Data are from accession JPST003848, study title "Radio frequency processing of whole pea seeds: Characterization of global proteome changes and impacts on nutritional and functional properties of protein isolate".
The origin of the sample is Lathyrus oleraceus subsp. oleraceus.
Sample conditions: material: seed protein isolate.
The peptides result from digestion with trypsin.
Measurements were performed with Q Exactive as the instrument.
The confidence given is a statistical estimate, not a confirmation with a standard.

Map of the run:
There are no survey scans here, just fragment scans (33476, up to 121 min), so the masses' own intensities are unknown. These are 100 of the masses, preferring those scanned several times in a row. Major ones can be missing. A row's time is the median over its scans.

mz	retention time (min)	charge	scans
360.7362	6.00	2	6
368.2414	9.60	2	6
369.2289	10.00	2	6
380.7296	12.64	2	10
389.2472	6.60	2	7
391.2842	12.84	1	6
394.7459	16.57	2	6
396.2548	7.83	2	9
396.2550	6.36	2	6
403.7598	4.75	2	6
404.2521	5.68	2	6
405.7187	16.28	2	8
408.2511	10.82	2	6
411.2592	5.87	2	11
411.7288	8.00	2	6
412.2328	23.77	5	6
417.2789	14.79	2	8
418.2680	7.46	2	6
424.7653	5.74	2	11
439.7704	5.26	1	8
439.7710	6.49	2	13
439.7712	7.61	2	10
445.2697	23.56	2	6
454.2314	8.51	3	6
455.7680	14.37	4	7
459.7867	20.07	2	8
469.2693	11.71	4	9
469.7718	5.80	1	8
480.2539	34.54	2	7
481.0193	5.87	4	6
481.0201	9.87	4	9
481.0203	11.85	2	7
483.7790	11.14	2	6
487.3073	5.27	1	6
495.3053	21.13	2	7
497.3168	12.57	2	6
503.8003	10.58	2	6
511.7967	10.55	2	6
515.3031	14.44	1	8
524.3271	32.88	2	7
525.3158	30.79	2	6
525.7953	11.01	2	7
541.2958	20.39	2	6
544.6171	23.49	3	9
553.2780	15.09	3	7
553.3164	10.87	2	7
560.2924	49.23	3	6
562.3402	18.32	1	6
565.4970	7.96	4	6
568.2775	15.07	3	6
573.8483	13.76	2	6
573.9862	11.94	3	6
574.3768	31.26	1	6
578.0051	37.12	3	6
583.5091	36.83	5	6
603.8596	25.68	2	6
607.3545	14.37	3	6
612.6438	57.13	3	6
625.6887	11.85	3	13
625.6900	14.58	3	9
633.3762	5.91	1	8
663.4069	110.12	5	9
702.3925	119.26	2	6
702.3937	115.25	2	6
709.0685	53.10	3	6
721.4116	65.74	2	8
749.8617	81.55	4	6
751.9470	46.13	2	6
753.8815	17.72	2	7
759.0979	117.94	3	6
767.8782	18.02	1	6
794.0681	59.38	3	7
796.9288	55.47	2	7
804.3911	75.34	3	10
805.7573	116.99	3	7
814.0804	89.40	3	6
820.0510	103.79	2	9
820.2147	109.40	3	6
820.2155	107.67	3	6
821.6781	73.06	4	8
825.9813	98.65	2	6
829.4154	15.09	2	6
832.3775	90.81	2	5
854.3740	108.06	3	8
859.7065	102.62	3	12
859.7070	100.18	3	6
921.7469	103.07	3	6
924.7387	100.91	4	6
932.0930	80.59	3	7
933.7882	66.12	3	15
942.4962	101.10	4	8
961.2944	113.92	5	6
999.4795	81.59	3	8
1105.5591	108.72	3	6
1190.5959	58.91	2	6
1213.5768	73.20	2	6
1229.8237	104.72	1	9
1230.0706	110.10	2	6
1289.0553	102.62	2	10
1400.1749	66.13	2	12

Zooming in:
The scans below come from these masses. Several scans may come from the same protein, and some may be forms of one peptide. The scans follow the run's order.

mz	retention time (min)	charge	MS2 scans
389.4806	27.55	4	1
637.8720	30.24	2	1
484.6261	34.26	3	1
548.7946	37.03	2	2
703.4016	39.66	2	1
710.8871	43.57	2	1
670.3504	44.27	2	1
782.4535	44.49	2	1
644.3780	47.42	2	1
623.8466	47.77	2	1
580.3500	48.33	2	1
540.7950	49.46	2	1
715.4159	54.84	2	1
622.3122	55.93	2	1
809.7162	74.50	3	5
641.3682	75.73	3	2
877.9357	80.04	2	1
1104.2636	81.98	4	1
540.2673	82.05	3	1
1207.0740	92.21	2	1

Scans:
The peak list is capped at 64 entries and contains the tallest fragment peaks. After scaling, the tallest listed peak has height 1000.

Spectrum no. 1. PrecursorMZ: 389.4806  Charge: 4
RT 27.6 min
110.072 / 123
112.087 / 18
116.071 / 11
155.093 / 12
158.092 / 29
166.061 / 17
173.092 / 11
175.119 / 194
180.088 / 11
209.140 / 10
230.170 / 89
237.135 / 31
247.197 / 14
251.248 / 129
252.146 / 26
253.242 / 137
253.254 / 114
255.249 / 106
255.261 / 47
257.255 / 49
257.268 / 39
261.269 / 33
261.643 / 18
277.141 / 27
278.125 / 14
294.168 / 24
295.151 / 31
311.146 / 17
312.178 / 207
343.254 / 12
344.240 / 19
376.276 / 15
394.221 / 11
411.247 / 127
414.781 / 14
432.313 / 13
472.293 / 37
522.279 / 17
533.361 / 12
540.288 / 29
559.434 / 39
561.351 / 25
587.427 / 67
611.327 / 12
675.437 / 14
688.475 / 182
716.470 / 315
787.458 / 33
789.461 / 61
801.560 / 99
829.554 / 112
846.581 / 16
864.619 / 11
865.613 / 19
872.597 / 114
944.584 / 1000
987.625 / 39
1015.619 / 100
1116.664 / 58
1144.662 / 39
Candidate peptides:
  (+229.16)-K(+229.16)ELDAEVHR - 99%
Fragment annotation: 944.584 is b4, 716.470 is b2, 312.178 is y2, 175.119 is y1, 688.475 is a2, 411.247 is y3, 110.072 is imm H, 829.554 is b3, 1015.619 is b5, 801.560 is a3, 230.170 is intact tag, 587.427 is b1, 1116.664 is a6, 1144.662 is b6, 987.625 is a5, 559.434 is a1, 295.151 is y2-NH3, 237.135 is int. VH, 540.288 is y4, 158.092 is y1-NH3, 294.168 is y2-H2O, 112.087 is imm R-NH3, 261.643 is y4-H2O++, 522.279 is y4-H2O, 611.327 is y5, 394.221 is y3-NH3, 209.140 is int. VH-CO

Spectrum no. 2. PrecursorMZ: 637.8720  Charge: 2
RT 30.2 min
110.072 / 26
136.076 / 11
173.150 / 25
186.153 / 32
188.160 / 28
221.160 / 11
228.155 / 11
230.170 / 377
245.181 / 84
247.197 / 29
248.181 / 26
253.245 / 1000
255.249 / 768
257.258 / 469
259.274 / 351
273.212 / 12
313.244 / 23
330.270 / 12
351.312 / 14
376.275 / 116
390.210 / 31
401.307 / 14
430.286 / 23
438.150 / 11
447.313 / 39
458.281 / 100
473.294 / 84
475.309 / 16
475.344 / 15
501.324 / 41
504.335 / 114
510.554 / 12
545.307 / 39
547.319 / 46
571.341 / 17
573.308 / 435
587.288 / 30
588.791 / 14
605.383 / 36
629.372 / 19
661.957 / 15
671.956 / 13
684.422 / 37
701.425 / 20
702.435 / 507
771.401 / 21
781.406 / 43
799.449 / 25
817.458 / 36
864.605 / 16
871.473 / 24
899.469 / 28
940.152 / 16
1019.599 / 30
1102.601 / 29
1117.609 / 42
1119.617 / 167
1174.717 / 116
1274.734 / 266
Candidate peptides:
  (+229.16)-K(+100.02)DPTGAK(+229.16) - 90%
Fragment annotation: 702.435 is y5, 573.308 is b2, 230.170 is intact tag, 1274.734 is precursor, 376.275 is y1, 504.335 is y3, 458.281 is b1, 447.313 is y2, 684.422 is y5-H2O, 817.458 is y6, 605.383 is y4, 899.469 is b6, 799.449 is y6-H2O, 871.473 is a6, 430.286 is a1

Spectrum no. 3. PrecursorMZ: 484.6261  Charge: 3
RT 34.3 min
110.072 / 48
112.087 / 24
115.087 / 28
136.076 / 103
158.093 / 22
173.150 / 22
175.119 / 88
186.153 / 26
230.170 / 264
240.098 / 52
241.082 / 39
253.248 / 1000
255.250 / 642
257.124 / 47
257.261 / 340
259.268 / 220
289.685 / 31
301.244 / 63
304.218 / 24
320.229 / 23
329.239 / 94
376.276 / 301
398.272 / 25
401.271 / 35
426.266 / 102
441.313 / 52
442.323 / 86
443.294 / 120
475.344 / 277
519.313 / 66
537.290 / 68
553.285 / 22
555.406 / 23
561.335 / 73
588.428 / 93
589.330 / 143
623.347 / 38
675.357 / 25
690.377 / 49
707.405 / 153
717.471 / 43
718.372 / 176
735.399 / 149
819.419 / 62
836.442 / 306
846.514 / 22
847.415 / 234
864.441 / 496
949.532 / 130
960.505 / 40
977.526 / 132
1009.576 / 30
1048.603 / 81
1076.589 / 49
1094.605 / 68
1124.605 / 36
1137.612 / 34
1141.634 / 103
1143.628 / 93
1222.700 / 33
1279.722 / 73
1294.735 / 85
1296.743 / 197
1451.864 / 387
Candidate peptides:
  (+229.16)-GRYEEIVK(+229.16) - 99%
Fragment annotation: 864.441 is b5, 1451.864 is precursor, 836.442 is a5, 376.276 is y1, 475.344 is y2, 230.170 is intact tag, 847.415 is b5-NH3, 718.372 is b4-NH3, 707.405 is a4, 735.399 is b4, 589.330 is b3-NH3, 977.526 is b6, 949.532 is a6, 443.294 is b2, 136.076 is imm Y, 426.266 is b2-NH3, 588.428 is y3, 1048.603 is a7, 1076.589 is b7, 717.471 is y4, 960.505 is b6-NH3, 1009.576 is y6, 112.087 is imm R-NH3, 846.514 is y5

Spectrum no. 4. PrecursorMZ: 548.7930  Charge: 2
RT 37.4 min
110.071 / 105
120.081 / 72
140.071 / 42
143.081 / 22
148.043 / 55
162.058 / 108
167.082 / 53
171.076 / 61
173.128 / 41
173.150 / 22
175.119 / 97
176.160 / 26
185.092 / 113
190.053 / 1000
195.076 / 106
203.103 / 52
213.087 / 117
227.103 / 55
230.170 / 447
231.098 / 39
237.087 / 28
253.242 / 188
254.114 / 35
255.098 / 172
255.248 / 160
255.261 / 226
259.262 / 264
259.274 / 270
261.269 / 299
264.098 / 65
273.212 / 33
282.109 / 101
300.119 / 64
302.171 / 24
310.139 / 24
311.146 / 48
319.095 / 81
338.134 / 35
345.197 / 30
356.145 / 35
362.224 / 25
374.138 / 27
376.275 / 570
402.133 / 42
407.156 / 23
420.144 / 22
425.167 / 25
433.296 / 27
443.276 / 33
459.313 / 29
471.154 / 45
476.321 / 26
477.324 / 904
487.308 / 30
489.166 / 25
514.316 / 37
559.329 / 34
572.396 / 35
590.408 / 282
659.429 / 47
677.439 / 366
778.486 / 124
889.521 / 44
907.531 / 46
Candidate peptides:
  (+42.01)-M(+15.99)ETITSK(+229.16) - 65%
  (+42.01)-M(+15.99)ETISTK(+229.16) - 30%
Two adjacent residues could be the other way round.
Fragment annotation, assuming the first: 190.053 is b1, 376.275 is y1, 230.170 is intact tag, 677.439 is y4, 255.098 is b2-CH4SO, 778.486 is y5, 162.058 is a1, 319.095 is b2, 659.429 is y4-H2O, 907.531 is y6, 889.521 is y6-H2O, 402.133 is b3-H2O, 356.145 is b3-CH4SO, 302.171 is int. ITS, 420.144 is b3

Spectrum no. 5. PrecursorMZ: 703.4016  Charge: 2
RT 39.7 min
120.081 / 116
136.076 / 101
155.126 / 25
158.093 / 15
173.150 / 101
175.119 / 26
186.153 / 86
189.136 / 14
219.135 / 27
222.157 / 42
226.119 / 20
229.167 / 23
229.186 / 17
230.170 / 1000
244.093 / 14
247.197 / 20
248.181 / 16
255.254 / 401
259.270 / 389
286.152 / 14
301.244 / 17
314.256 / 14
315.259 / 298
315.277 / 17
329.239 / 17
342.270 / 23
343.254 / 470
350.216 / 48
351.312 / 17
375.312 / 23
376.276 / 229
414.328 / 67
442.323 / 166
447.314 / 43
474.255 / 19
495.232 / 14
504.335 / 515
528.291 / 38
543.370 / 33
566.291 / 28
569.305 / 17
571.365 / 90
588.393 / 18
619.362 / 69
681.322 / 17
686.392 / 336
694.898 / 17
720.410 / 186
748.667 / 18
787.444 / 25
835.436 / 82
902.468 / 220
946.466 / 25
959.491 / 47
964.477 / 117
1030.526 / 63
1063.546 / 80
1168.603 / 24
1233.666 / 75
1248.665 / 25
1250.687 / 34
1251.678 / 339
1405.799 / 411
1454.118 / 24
Candidate peptides: none found

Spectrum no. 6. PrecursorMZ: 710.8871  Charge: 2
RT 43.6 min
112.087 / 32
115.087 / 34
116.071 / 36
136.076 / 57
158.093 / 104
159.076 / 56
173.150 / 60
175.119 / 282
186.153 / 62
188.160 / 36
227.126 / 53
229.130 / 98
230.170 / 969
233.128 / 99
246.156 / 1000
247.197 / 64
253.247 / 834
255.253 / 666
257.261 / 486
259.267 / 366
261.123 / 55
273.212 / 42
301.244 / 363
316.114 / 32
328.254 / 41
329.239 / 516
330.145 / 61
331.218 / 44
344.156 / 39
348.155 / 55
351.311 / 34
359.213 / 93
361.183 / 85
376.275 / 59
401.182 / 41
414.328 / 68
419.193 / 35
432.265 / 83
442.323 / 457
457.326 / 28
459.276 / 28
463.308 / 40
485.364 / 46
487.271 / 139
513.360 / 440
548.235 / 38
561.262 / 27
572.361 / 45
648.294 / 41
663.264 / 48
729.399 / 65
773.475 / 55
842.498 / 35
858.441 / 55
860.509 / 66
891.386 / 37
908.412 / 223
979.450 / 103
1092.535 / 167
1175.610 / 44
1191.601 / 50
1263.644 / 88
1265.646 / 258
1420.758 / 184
Candidate peptides:
  (+229.16)-VLAPYSAEDAR - 99%
Fragment annotation: 246.156 is y2, 230.170 is intact tag, 329.239 is b1, 442.323 is b2, 513.360 is b3, 301.244 is a1, 175.119 is y1, 908.412 is y8, 1420.758 is precursor, 1092.535 is y10, 158.093 is y1-NH3, 979.450 is y9, 233.128 is int. PY-CO, 229.130 is y2-NH3, 361.183 is y3, 414.328 is a2, 860.509 is b6, 330.145 is int. PYS-H2O, 136.076 is imm Y, 159.076 is int. SA, 348.155 is int. PYS, 261.123 is int. PY, 773.475 is b5, 663.264 is int. PYSAED, 485.364 is a3, 1175.610 is b9, 648.294 is y6, 344.156 is y3-NH3, 548.235 is int. PYSAE, 891.386 is y8-NH3, 419.193 is int. APYS, 842.498 is b6-H2O, 112.087 is imm R-NH3, 316.114 is int. AED, 561.262 is y5

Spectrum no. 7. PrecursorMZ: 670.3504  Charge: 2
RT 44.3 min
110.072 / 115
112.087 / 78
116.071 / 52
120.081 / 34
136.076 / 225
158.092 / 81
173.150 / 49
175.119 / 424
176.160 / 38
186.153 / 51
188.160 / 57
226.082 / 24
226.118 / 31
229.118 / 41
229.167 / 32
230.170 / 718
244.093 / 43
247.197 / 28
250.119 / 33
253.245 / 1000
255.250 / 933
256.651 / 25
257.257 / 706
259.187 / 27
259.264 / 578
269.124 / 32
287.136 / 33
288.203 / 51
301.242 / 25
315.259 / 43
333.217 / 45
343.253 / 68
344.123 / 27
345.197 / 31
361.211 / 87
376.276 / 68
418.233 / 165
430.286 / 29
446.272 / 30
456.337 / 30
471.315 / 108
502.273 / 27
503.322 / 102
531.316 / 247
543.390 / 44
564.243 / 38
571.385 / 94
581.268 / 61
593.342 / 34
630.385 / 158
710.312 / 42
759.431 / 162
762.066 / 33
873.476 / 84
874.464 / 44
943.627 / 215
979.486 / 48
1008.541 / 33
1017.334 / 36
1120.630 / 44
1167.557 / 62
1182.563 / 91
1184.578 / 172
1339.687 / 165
Candidate peptides:
  (+229.16)-MGIVENYER - 99%
Fragment annotation: 230.170 is intact tag, 175.119 is y1, 531.316 is b3, 136.076 is imm Y, 418.233 is b2, 1339.687 is precursor, 759.431 is b5, 630.385 is b4, 503.322 is a3, 361.211 is b1, 873.476 is b6, 158.092 is y1-NH3, 112.087 is imm R-NH3, 581.268 is y4, 979.486 is y8, 333.217 is a1, 710.312 is y5, 564.243 is y4-NH3, 287.136 is y2-NH3

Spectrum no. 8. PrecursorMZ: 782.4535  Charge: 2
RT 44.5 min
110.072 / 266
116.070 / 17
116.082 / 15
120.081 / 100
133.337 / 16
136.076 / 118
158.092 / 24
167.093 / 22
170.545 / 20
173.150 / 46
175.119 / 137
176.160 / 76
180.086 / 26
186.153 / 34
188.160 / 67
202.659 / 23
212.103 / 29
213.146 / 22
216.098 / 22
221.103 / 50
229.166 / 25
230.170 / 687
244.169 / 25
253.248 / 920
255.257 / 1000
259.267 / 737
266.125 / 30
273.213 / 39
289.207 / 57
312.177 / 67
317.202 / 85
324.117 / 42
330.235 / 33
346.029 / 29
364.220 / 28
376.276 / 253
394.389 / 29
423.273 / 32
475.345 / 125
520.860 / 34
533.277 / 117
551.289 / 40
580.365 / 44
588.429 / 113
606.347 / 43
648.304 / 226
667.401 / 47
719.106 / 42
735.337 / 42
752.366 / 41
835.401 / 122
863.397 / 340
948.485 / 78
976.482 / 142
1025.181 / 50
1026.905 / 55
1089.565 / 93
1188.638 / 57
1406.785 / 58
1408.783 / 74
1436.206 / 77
Candidate peptides:
  (+229.16)-STDDSQIIVK(+229.16) - 99%
Fragment annotation: 230.170 is intact tag, 863.397 is b6, 376.276 is y1, 648.304 is b4, 976.482 is b7, 475.345 is y2, 835.401 is a6, 533.277 is b3, 588.429 is y3, 1089.565 is b8, 317.202 is b1, 948.485 is a7, 1188.638 is b9, 289.207 is a1, 735.337 is b5

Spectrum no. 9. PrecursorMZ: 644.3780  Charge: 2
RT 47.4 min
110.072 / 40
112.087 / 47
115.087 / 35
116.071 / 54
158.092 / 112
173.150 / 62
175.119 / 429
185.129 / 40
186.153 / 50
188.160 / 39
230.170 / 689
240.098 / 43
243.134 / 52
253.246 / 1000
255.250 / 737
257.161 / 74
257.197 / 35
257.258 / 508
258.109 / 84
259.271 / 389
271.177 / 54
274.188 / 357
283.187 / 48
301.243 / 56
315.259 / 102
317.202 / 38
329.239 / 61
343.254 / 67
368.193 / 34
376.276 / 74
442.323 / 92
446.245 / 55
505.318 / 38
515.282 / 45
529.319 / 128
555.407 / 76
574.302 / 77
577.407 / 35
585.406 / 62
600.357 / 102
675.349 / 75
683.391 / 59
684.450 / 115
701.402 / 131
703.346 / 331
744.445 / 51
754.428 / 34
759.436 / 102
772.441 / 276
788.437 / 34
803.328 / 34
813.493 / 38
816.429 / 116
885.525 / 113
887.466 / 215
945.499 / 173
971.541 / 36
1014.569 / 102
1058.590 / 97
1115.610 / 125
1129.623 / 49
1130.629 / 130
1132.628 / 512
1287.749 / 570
Candidate peptides:
  (+229.16)-IGEATALEVR - 99%
Fragment annotation: 230.170 is intact tag, 1287.749 is precursor, 175.119 is y1, 274.188 is y2, 772.441 is b6, 945.499 is y9, 701.402 is b5, 529.319 is b3, 885.525 is b7, 158.092 is y1-NH3, 600.357 is b4, 759.436 is y7, 315.259 is a1, 1014.569 is b8, 258.109 is int. GEA, 257.161 is y2-NH3, 343.254 is b1, 683.391 is b5-H2O, 744.445 is a6, 112.087 is imm R-NH3, 240.098 is int. GEA-H2O, 754.428 is b6-H2O

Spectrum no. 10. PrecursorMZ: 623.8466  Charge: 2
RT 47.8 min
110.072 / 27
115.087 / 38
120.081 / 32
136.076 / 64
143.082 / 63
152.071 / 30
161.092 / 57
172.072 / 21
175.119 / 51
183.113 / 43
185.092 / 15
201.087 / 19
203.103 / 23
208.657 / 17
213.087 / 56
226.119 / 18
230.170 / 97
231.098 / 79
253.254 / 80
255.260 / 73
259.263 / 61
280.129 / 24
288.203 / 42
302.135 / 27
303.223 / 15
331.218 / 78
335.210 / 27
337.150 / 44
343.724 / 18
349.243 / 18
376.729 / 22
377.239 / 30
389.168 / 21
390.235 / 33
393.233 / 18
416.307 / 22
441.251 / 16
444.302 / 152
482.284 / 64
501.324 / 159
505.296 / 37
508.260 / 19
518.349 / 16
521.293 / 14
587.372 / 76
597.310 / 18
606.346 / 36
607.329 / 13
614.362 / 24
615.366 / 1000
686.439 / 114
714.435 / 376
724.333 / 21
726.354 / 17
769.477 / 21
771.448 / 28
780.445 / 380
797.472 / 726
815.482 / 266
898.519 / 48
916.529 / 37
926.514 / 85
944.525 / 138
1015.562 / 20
Candidate peptides:
  (+229.16)-TIGNVTEAAAA - 99%
Fragment annotation: 615.366 is b4, 797.472 is b6-H2O, 714.435 is b5, 815.482 is b6, 501.324 is b3, 444.302 is b2, 944.525 is b7, 686.439 is a5, 230.170 is intact tag, 926.514 is b7-H2O, 231.098 is int. TE, 331.218 is b1, 587.372 is a4, 143.082 is y2-H2O, 161.092 is y2, 213.087 is int. TE-H2O, 916.529 is a7, 302.135 is int. TEA, 203.103 is int. TE-CO, 416.307 is a2, 172.072 is int. GN, 1015.562 is b8, 201.087 is int. EA, 303.223 is a1

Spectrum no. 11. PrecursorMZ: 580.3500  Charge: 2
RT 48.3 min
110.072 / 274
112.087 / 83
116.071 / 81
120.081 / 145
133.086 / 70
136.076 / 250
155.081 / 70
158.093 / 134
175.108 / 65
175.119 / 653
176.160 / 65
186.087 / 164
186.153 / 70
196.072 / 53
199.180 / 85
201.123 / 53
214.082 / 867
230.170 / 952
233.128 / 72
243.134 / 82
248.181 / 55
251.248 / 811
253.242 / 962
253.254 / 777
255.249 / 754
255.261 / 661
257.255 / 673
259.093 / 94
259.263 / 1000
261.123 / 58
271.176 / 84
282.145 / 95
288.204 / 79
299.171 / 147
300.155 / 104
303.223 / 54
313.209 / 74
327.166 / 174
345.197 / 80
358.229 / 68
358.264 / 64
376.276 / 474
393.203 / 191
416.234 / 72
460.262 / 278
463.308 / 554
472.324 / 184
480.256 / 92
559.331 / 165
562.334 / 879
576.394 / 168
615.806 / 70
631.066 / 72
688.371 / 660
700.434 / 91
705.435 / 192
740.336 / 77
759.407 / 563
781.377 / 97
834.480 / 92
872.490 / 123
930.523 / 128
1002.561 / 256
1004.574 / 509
Candidate peptides:
  (+229.16)-TEVEALIR - 99%
Fragment annotation: 230.170 is intact tag, 688.371 is b4, 175.119 is y1, 759.407 is b5, 460.262 is b2, 472.324 is y4, 559.331 is b3, 158.093 is y1-NH3, 872.490 is b6, 700.434 is y6, 271.176 is y2-NH3, 112.087 is imm R-NH3, 288.204 is y2, 303.223 is a1

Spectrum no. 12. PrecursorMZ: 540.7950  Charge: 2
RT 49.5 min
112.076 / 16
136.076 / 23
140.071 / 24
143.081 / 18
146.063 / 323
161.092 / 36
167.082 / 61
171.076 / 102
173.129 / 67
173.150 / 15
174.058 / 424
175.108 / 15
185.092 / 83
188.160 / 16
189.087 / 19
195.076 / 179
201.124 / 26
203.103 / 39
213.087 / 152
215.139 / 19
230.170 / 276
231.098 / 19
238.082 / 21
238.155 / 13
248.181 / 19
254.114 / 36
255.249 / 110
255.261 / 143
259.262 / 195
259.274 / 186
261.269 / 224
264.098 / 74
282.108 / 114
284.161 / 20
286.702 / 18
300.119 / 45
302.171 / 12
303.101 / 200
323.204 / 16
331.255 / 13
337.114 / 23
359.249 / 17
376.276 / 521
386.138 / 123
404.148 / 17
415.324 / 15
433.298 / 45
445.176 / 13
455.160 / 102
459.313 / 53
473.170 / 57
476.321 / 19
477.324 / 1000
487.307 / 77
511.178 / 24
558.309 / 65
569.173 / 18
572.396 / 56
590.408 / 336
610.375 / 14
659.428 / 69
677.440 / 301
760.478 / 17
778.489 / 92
Candidate peptides:
  (+42.01)-METITSK(+229.16) - 80%
  (+42.01)-METISTK(+229.16) - 15%
Two adjacent residues could be the other way round.
Fragment annotation, assuming the first: 376.276 is y1, 174.058 is b1, 146.063 is a1, 677.440 is y4, 230.170 is intact tag, 303.101 is b2, 386.138 is b3-H2O, 778.489 is y5, 659.428 is y4-H2O, 284.161 is int. ITS-H2O, 760.478 is y5-H2O, 359.249 is y1-NH3, 404.148 is b3, 302.171 is int. ITS

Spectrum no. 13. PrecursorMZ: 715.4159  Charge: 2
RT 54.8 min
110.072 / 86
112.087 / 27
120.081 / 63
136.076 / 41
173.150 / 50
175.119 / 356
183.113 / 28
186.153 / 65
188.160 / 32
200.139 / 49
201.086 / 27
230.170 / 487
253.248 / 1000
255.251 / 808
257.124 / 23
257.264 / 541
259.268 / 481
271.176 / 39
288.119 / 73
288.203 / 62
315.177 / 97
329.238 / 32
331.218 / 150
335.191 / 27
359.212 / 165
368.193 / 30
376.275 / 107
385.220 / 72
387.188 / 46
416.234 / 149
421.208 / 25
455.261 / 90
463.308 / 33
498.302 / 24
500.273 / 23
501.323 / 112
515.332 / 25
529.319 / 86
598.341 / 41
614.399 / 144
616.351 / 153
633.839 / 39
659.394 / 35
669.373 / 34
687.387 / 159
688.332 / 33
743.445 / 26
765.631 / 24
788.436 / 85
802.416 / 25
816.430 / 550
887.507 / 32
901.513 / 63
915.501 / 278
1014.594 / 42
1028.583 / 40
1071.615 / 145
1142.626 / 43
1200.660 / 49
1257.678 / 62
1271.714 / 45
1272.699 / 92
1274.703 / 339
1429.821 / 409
Candidate peptides:
  (+229.16)-EGISAEVINLR - 99%
Fragment annotation: 816.430 is b6, 230.170 is intact tag, 1429.821 is precursor, 175.119 is y1, 915.501 is b7, 359.212 is b1, 687.387 is b5, 616.351 is b4, 331.218 is a1, 416.234 is b2, 1071.615 is y10, 614.399 is y5, 501.323 is a3, 529.319 is b3, 788.436 is a6, 288.119 is int. SAE, 385.220 is y3-NH3, 901.513 is y8, 288.203 is y2, 387.188 is int. SAEV, 1142.626 is b9, 1014.594 is y9, 598.341 is b4-H2O, 1028.583 is b8, 271.176 is y2-NH3, 659.394 is a5, 669.373 is b5-H2O, 887.507 is a7, 112.087 is imm R-NH3, 743.445 is y6, 515.332 is y4, 498.302 is y4-NH3

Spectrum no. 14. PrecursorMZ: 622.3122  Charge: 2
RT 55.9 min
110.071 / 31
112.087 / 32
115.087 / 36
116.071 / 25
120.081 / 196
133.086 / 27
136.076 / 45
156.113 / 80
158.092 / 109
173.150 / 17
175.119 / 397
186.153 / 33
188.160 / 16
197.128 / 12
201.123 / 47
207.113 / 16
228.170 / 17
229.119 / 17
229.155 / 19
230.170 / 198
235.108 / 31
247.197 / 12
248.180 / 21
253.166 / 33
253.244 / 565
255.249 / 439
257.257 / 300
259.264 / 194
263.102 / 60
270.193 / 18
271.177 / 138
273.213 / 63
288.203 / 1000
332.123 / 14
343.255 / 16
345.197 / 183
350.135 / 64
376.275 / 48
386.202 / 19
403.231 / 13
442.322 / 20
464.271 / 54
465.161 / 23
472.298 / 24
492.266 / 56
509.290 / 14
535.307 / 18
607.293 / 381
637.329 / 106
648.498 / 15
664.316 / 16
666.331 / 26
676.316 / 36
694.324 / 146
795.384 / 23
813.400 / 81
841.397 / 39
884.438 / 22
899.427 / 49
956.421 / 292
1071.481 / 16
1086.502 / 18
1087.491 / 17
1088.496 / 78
Candidate peptides:
  (+229.16)-DFDSFDLR - 99%
Fragment annotation: 288.203 is y2, 175.119 is y1, 607.293 is b3, 956.421 is b6, 230.170 is intact tag, 120.081 is imm F, 345.197 is b1, 694.324 is b4, 271.177 is y2-NH3, 158.092 is y1-NH3, 637.329 is y5, 813.400 is a5, 350.135 is int. FDS, 263.102 is int. FD, 492.266 is b2, 464.271 is a2, 899.427 is y7, 201.123 is int. DL-CO, 841.397 is b5, 676.316 is b4-H2O, 112.087 is imm R-NH3, 235.108 is int. SF, 666.331 is a4, 465.161 is int. DSFD, 386.202 is y3-NH3, 270.193 is y2-H2O, 229.119 is int. DL, 207.113 is int. SF-CO, 332.123 is int. FDS-H2O, 403.231 is y3

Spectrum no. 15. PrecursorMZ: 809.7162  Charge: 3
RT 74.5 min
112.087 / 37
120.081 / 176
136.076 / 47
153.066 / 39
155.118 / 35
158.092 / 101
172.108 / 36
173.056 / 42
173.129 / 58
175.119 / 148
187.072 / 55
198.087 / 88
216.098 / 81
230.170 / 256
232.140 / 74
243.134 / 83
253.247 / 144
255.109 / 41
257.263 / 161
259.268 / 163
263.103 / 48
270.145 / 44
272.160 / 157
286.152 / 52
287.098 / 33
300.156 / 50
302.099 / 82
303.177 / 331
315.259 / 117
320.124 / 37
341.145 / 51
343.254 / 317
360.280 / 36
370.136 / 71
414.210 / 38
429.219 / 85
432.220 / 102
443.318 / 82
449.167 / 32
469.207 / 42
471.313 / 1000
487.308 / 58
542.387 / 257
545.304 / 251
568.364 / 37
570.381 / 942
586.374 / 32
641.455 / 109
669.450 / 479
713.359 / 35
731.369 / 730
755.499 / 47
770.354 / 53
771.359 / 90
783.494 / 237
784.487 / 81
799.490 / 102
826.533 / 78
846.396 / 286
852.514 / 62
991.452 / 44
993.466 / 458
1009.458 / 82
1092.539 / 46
Candidate peptides: none found

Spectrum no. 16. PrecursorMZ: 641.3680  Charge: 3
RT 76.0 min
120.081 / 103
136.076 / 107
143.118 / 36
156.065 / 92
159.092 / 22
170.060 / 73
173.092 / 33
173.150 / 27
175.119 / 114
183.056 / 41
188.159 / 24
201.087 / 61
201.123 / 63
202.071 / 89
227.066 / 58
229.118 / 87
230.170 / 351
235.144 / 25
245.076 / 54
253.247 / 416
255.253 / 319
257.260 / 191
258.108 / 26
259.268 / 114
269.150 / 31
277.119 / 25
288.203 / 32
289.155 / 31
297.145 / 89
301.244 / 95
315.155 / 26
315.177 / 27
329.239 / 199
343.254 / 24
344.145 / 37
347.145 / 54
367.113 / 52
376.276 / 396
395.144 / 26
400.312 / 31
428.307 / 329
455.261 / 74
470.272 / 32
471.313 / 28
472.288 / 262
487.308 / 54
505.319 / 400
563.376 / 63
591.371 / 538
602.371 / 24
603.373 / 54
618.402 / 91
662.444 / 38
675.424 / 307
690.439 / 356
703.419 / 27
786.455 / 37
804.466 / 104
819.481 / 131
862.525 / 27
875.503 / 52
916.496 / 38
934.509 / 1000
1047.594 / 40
Candidate peptides:
  (+229.16)-VVYVEDIAEGLEK(+229.16) - 99%
Fragment annotation: 934.509 is b6, 591.371 is b3, 505.319 is y2, 376.276 is y1, 690.439 is b4, 230.170 is intact tag, 428.307 is b2, 675.424 is y4, 329.239 is b1, 819.481 is b5, 136.076 is imm Y, 804.466 is y5, 301.244 is a1, 618.402 is y3, 229.118 is int. VE, 563.376 is a3, 201.123 is int. VE-CO, 201.087 is int. AE, 227.066 is int. ED-H2O, 245.076 is int. ED, 487.308 is y2-H2O, 875.503 is y6, 1047.594 is b7, 916.496 is b6-H2O, 662.444 is a4, 786.455 is y5-H2O, 344.145 is int. VED, 173.092 is int. AE-CO, 400.312 is a2, 258.108 is int. AEG

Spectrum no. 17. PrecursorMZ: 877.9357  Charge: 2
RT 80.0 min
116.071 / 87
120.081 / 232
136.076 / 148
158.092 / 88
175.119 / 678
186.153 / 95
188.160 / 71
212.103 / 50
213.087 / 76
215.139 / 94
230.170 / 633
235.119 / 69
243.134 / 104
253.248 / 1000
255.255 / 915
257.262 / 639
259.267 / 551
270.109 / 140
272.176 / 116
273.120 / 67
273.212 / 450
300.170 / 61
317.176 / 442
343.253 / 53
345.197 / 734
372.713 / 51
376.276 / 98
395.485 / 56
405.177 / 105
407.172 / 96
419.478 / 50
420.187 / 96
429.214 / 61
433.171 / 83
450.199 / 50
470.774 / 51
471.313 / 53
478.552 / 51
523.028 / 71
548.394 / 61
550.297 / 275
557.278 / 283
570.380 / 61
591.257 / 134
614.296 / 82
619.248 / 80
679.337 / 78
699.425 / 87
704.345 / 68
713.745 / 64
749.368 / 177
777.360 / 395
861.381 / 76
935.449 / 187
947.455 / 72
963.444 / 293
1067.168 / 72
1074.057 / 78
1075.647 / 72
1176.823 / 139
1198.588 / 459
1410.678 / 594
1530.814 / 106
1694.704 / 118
Candidate peptides:
  (+229.16)-DPDGYWIEIFDR - 99%
Fragment annotation: 345.197 is b1, 175.119 is y1, 230.170 is intact tag, 1410.678 is y11, 1198.588 is y9, 777.360 is b5, 963.444 is b6, 557.278 is b3, 550.297 is y4, 120.081 is imm F, 935.449 is a6, 749.368 is a5, 136.076 is imm Y, 270.109 is int. PDG, 407.172 is int. GYW, 420.187 is y3-NH3, 158.092 is y1-NH3, 433.171 is int. PDGY, 614.296 is b4, 619.248 is int. PDGYW, 679.337 is y5, 273.120 is y2-NH3, 429.214 is int. WIE

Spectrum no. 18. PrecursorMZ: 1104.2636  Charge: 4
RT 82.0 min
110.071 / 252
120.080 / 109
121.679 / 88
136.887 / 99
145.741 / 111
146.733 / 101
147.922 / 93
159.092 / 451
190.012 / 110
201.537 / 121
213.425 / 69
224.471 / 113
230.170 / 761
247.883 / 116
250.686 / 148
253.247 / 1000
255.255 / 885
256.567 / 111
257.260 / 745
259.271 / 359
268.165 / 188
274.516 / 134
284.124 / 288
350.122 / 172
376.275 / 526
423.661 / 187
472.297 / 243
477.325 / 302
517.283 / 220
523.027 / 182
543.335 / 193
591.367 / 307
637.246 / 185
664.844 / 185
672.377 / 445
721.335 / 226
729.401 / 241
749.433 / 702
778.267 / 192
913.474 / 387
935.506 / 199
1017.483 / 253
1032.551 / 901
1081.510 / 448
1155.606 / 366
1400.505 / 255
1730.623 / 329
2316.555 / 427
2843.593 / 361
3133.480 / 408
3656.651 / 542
Candidate peptides:
  [+229.1629]-LEAEGPSIEEGPLHDDNEWNISVLDDC[+45.9877]EPADGTNTK[+229.1629] - 90%
Fragment annotation: 1032.551 is y8, 230.170 is intact tag, 749.433 is y5, 376.275 is y1, 159.092 is imm W, 1081.510 is b18++, 672.377 is b4, 913.474 is b7, 1155.606 is b9, 591.367 is y3, 477.325 is y2, 284.124 is int. EGP, 110.071 is imm H, 472.297 is b2, 729.401 is b5, 935.506 is y7, 543.335 is b3, 268.165 is int. GPL

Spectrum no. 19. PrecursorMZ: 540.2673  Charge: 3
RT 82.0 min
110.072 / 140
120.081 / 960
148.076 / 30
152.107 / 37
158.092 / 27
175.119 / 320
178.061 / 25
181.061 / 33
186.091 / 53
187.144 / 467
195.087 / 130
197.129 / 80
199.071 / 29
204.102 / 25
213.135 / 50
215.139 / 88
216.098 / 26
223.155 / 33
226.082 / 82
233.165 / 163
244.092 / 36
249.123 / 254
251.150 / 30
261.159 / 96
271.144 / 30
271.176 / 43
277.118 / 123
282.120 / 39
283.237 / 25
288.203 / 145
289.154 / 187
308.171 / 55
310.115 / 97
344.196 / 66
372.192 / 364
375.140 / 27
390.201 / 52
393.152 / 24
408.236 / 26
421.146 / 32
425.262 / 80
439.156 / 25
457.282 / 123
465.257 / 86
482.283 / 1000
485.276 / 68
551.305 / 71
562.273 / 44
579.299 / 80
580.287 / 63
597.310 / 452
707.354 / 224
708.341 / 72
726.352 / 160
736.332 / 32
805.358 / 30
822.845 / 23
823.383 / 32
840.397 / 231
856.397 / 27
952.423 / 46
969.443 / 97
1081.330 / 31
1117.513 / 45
Candidate peptides: unassigned

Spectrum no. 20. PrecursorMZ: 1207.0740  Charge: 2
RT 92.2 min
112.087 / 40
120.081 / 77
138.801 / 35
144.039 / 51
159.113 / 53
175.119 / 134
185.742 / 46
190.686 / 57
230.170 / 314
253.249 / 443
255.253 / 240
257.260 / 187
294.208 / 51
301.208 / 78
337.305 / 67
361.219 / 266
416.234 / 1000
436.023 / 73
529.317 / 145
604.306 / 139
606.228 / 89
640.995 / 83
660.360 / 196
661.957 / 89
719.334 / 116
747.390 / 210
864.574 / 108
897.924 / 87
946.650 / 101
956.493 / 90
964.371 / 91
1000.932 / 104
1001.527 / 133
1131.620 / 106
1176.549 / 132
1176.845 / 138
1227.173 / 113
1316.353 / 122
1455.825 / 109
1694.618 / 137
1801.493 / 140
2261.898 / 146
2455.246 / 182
Candidate peptides:
  (+229.16)-ADIMSIFDDLTQDDQDSVR - 99%
Fragment annotation: 416.234 is b2, 230.170 is intact tag, 361.219 is y3, 747.390 is b5, 660.360 is b4, 529.317 is b3, 604.306 is y5, 175.119 is y1, 1176.549 is y10, 719.334 is y6, 301.208 is b1, 120.081 is imm F, 112.087 is imm R-NH3

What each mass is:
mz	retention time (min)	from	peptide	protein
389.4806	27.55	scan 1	(+229.16)-K(+229.16)ELDAEVHR	60S ribosomal protein L5 (A0A9D5AU47)
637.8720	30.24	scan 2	(+229.16)-K(+100.02)DPTGAK(+229.16)	Elongation factor 1-alpha (Q41011)
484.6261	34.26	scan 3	(+229.16)-GRYEEIVK(+229.16)	Elongation factor 1-alpha (Q41011)
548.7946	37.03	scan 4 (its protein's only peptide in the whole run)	(+42.01)-M(+15.99)ETITSK(+229.16) (uncertain)	MD-2-related lipid-recognition domain-containing protein (A0A9D5A5S8), if the peptide is right (rests on one peptide)
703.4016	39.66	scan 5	not assigned	-
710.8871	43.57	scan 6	(+229.16)-VLAPYSAEDAR	Pyruvate dehydrogenase E1 component subunit beta (A0A9D5B6B2)
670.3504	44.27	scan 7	(+229.16)-MGIVENYER	Ubiquitin-like modifier-activating enzyme 5 (A0A9D5ADZ1)
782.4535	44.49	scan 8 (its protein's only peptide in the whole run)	(+229.16)-STDDSQIIVK(+229.16)	Replication protein A 14 kDa subunit B (A0A9D4WHJ7) (rests on one peptide)
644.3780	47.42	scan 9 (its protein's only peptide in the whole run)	(+229.16)-IGEATALEVR	beta-glucosidase (A0A9D5AD22) (rests on one peptide)
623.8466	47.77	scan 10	(+229.16)-TIGNVTEAAAA	Lactoylglutathione lyase (A0A9D4ZYU4)
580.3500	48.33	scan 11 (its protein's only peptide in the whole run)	(+229.16)-TEVEALIR	Myb-like domain-containing protein (A0A9D5GWX0) (rests on one peptide)
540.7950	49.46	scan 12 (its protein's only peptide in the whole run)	(+42.01)-METITSK(+229.16) (uncertain)	MD-2-related lipid-recognition domain-containing protein (A0A9D5A5S8), if the peptide is right (rests on one peptide)
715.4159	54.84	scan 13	(+229.16)-EGISAEVINLR	Pyruvate dehydrogenase E1 component subunit beta (A0A9D5B6B2)
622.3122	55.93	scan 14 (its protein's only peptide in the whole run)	(+229.16)-DFDSFDLR	Dual specificity protein phosphatase 4 (A0A9D5ABG6) (rests on one peptide)
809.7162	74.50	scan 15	not assigned	-
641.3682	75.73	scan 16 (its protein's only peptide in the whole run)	(+229.16)-VVYVEDIAEGLEK(+229.16)	Enoyl reductase (ER) domain-containing protein (A0A9D4XML2) (rests on one peptide)
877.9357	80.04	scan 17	(+229.16)-DPDGYWIEIFDR	Lactoylglutathione lyase (A0A9D4ZYU4)
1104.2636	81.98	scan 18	[+229.1629]-LEAEGPSIEEGPLHDDNEWNISVLDDC[+45.9877]EPADGTNTK[+229.1629]	Ubiquitin-like modifier-activating enzyme 5 (A0A9D5ADZ1)
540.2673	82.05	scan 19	not assigned	-
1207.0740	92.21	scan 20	(+229.16)-ADIMSIFDDLTQDDQDSVR	Phosphatase PP2A regulatory subunit A/Splicing factor 3B subunit 1-like HEAT repeat domain-containing protein (A0A9D4WGY5)

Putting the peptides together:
- Scans 2 and 3: 2 peptides of Elongation factor 1-alpha (Q41011). These scans cover residues 165-172 and 432-438 of its 447 residues.
- Scans 6 and 13: 2 peptides of Pyruvate dehydrogenase E1 component subunit beta (KIW84_035897, A0A9D5B6B2). These scans cover residues 168-178 and 253-263 of its 360 residues.
- Scans 7 and 18: 2 peptides of Ubiquitin-like modifier-activating enzyme 5 (KIW84_051696, A0A9D5ADZ1). These scans cover residues 74-82 and 345-380 of its 556 residues.
- Scans 10 and 17: 2 peptides of Lactoylglutathione lyase (KIW84_074612, A0A9D4ZYU4). These scans cover residues 246-257 and 259-269 of its 269 residues.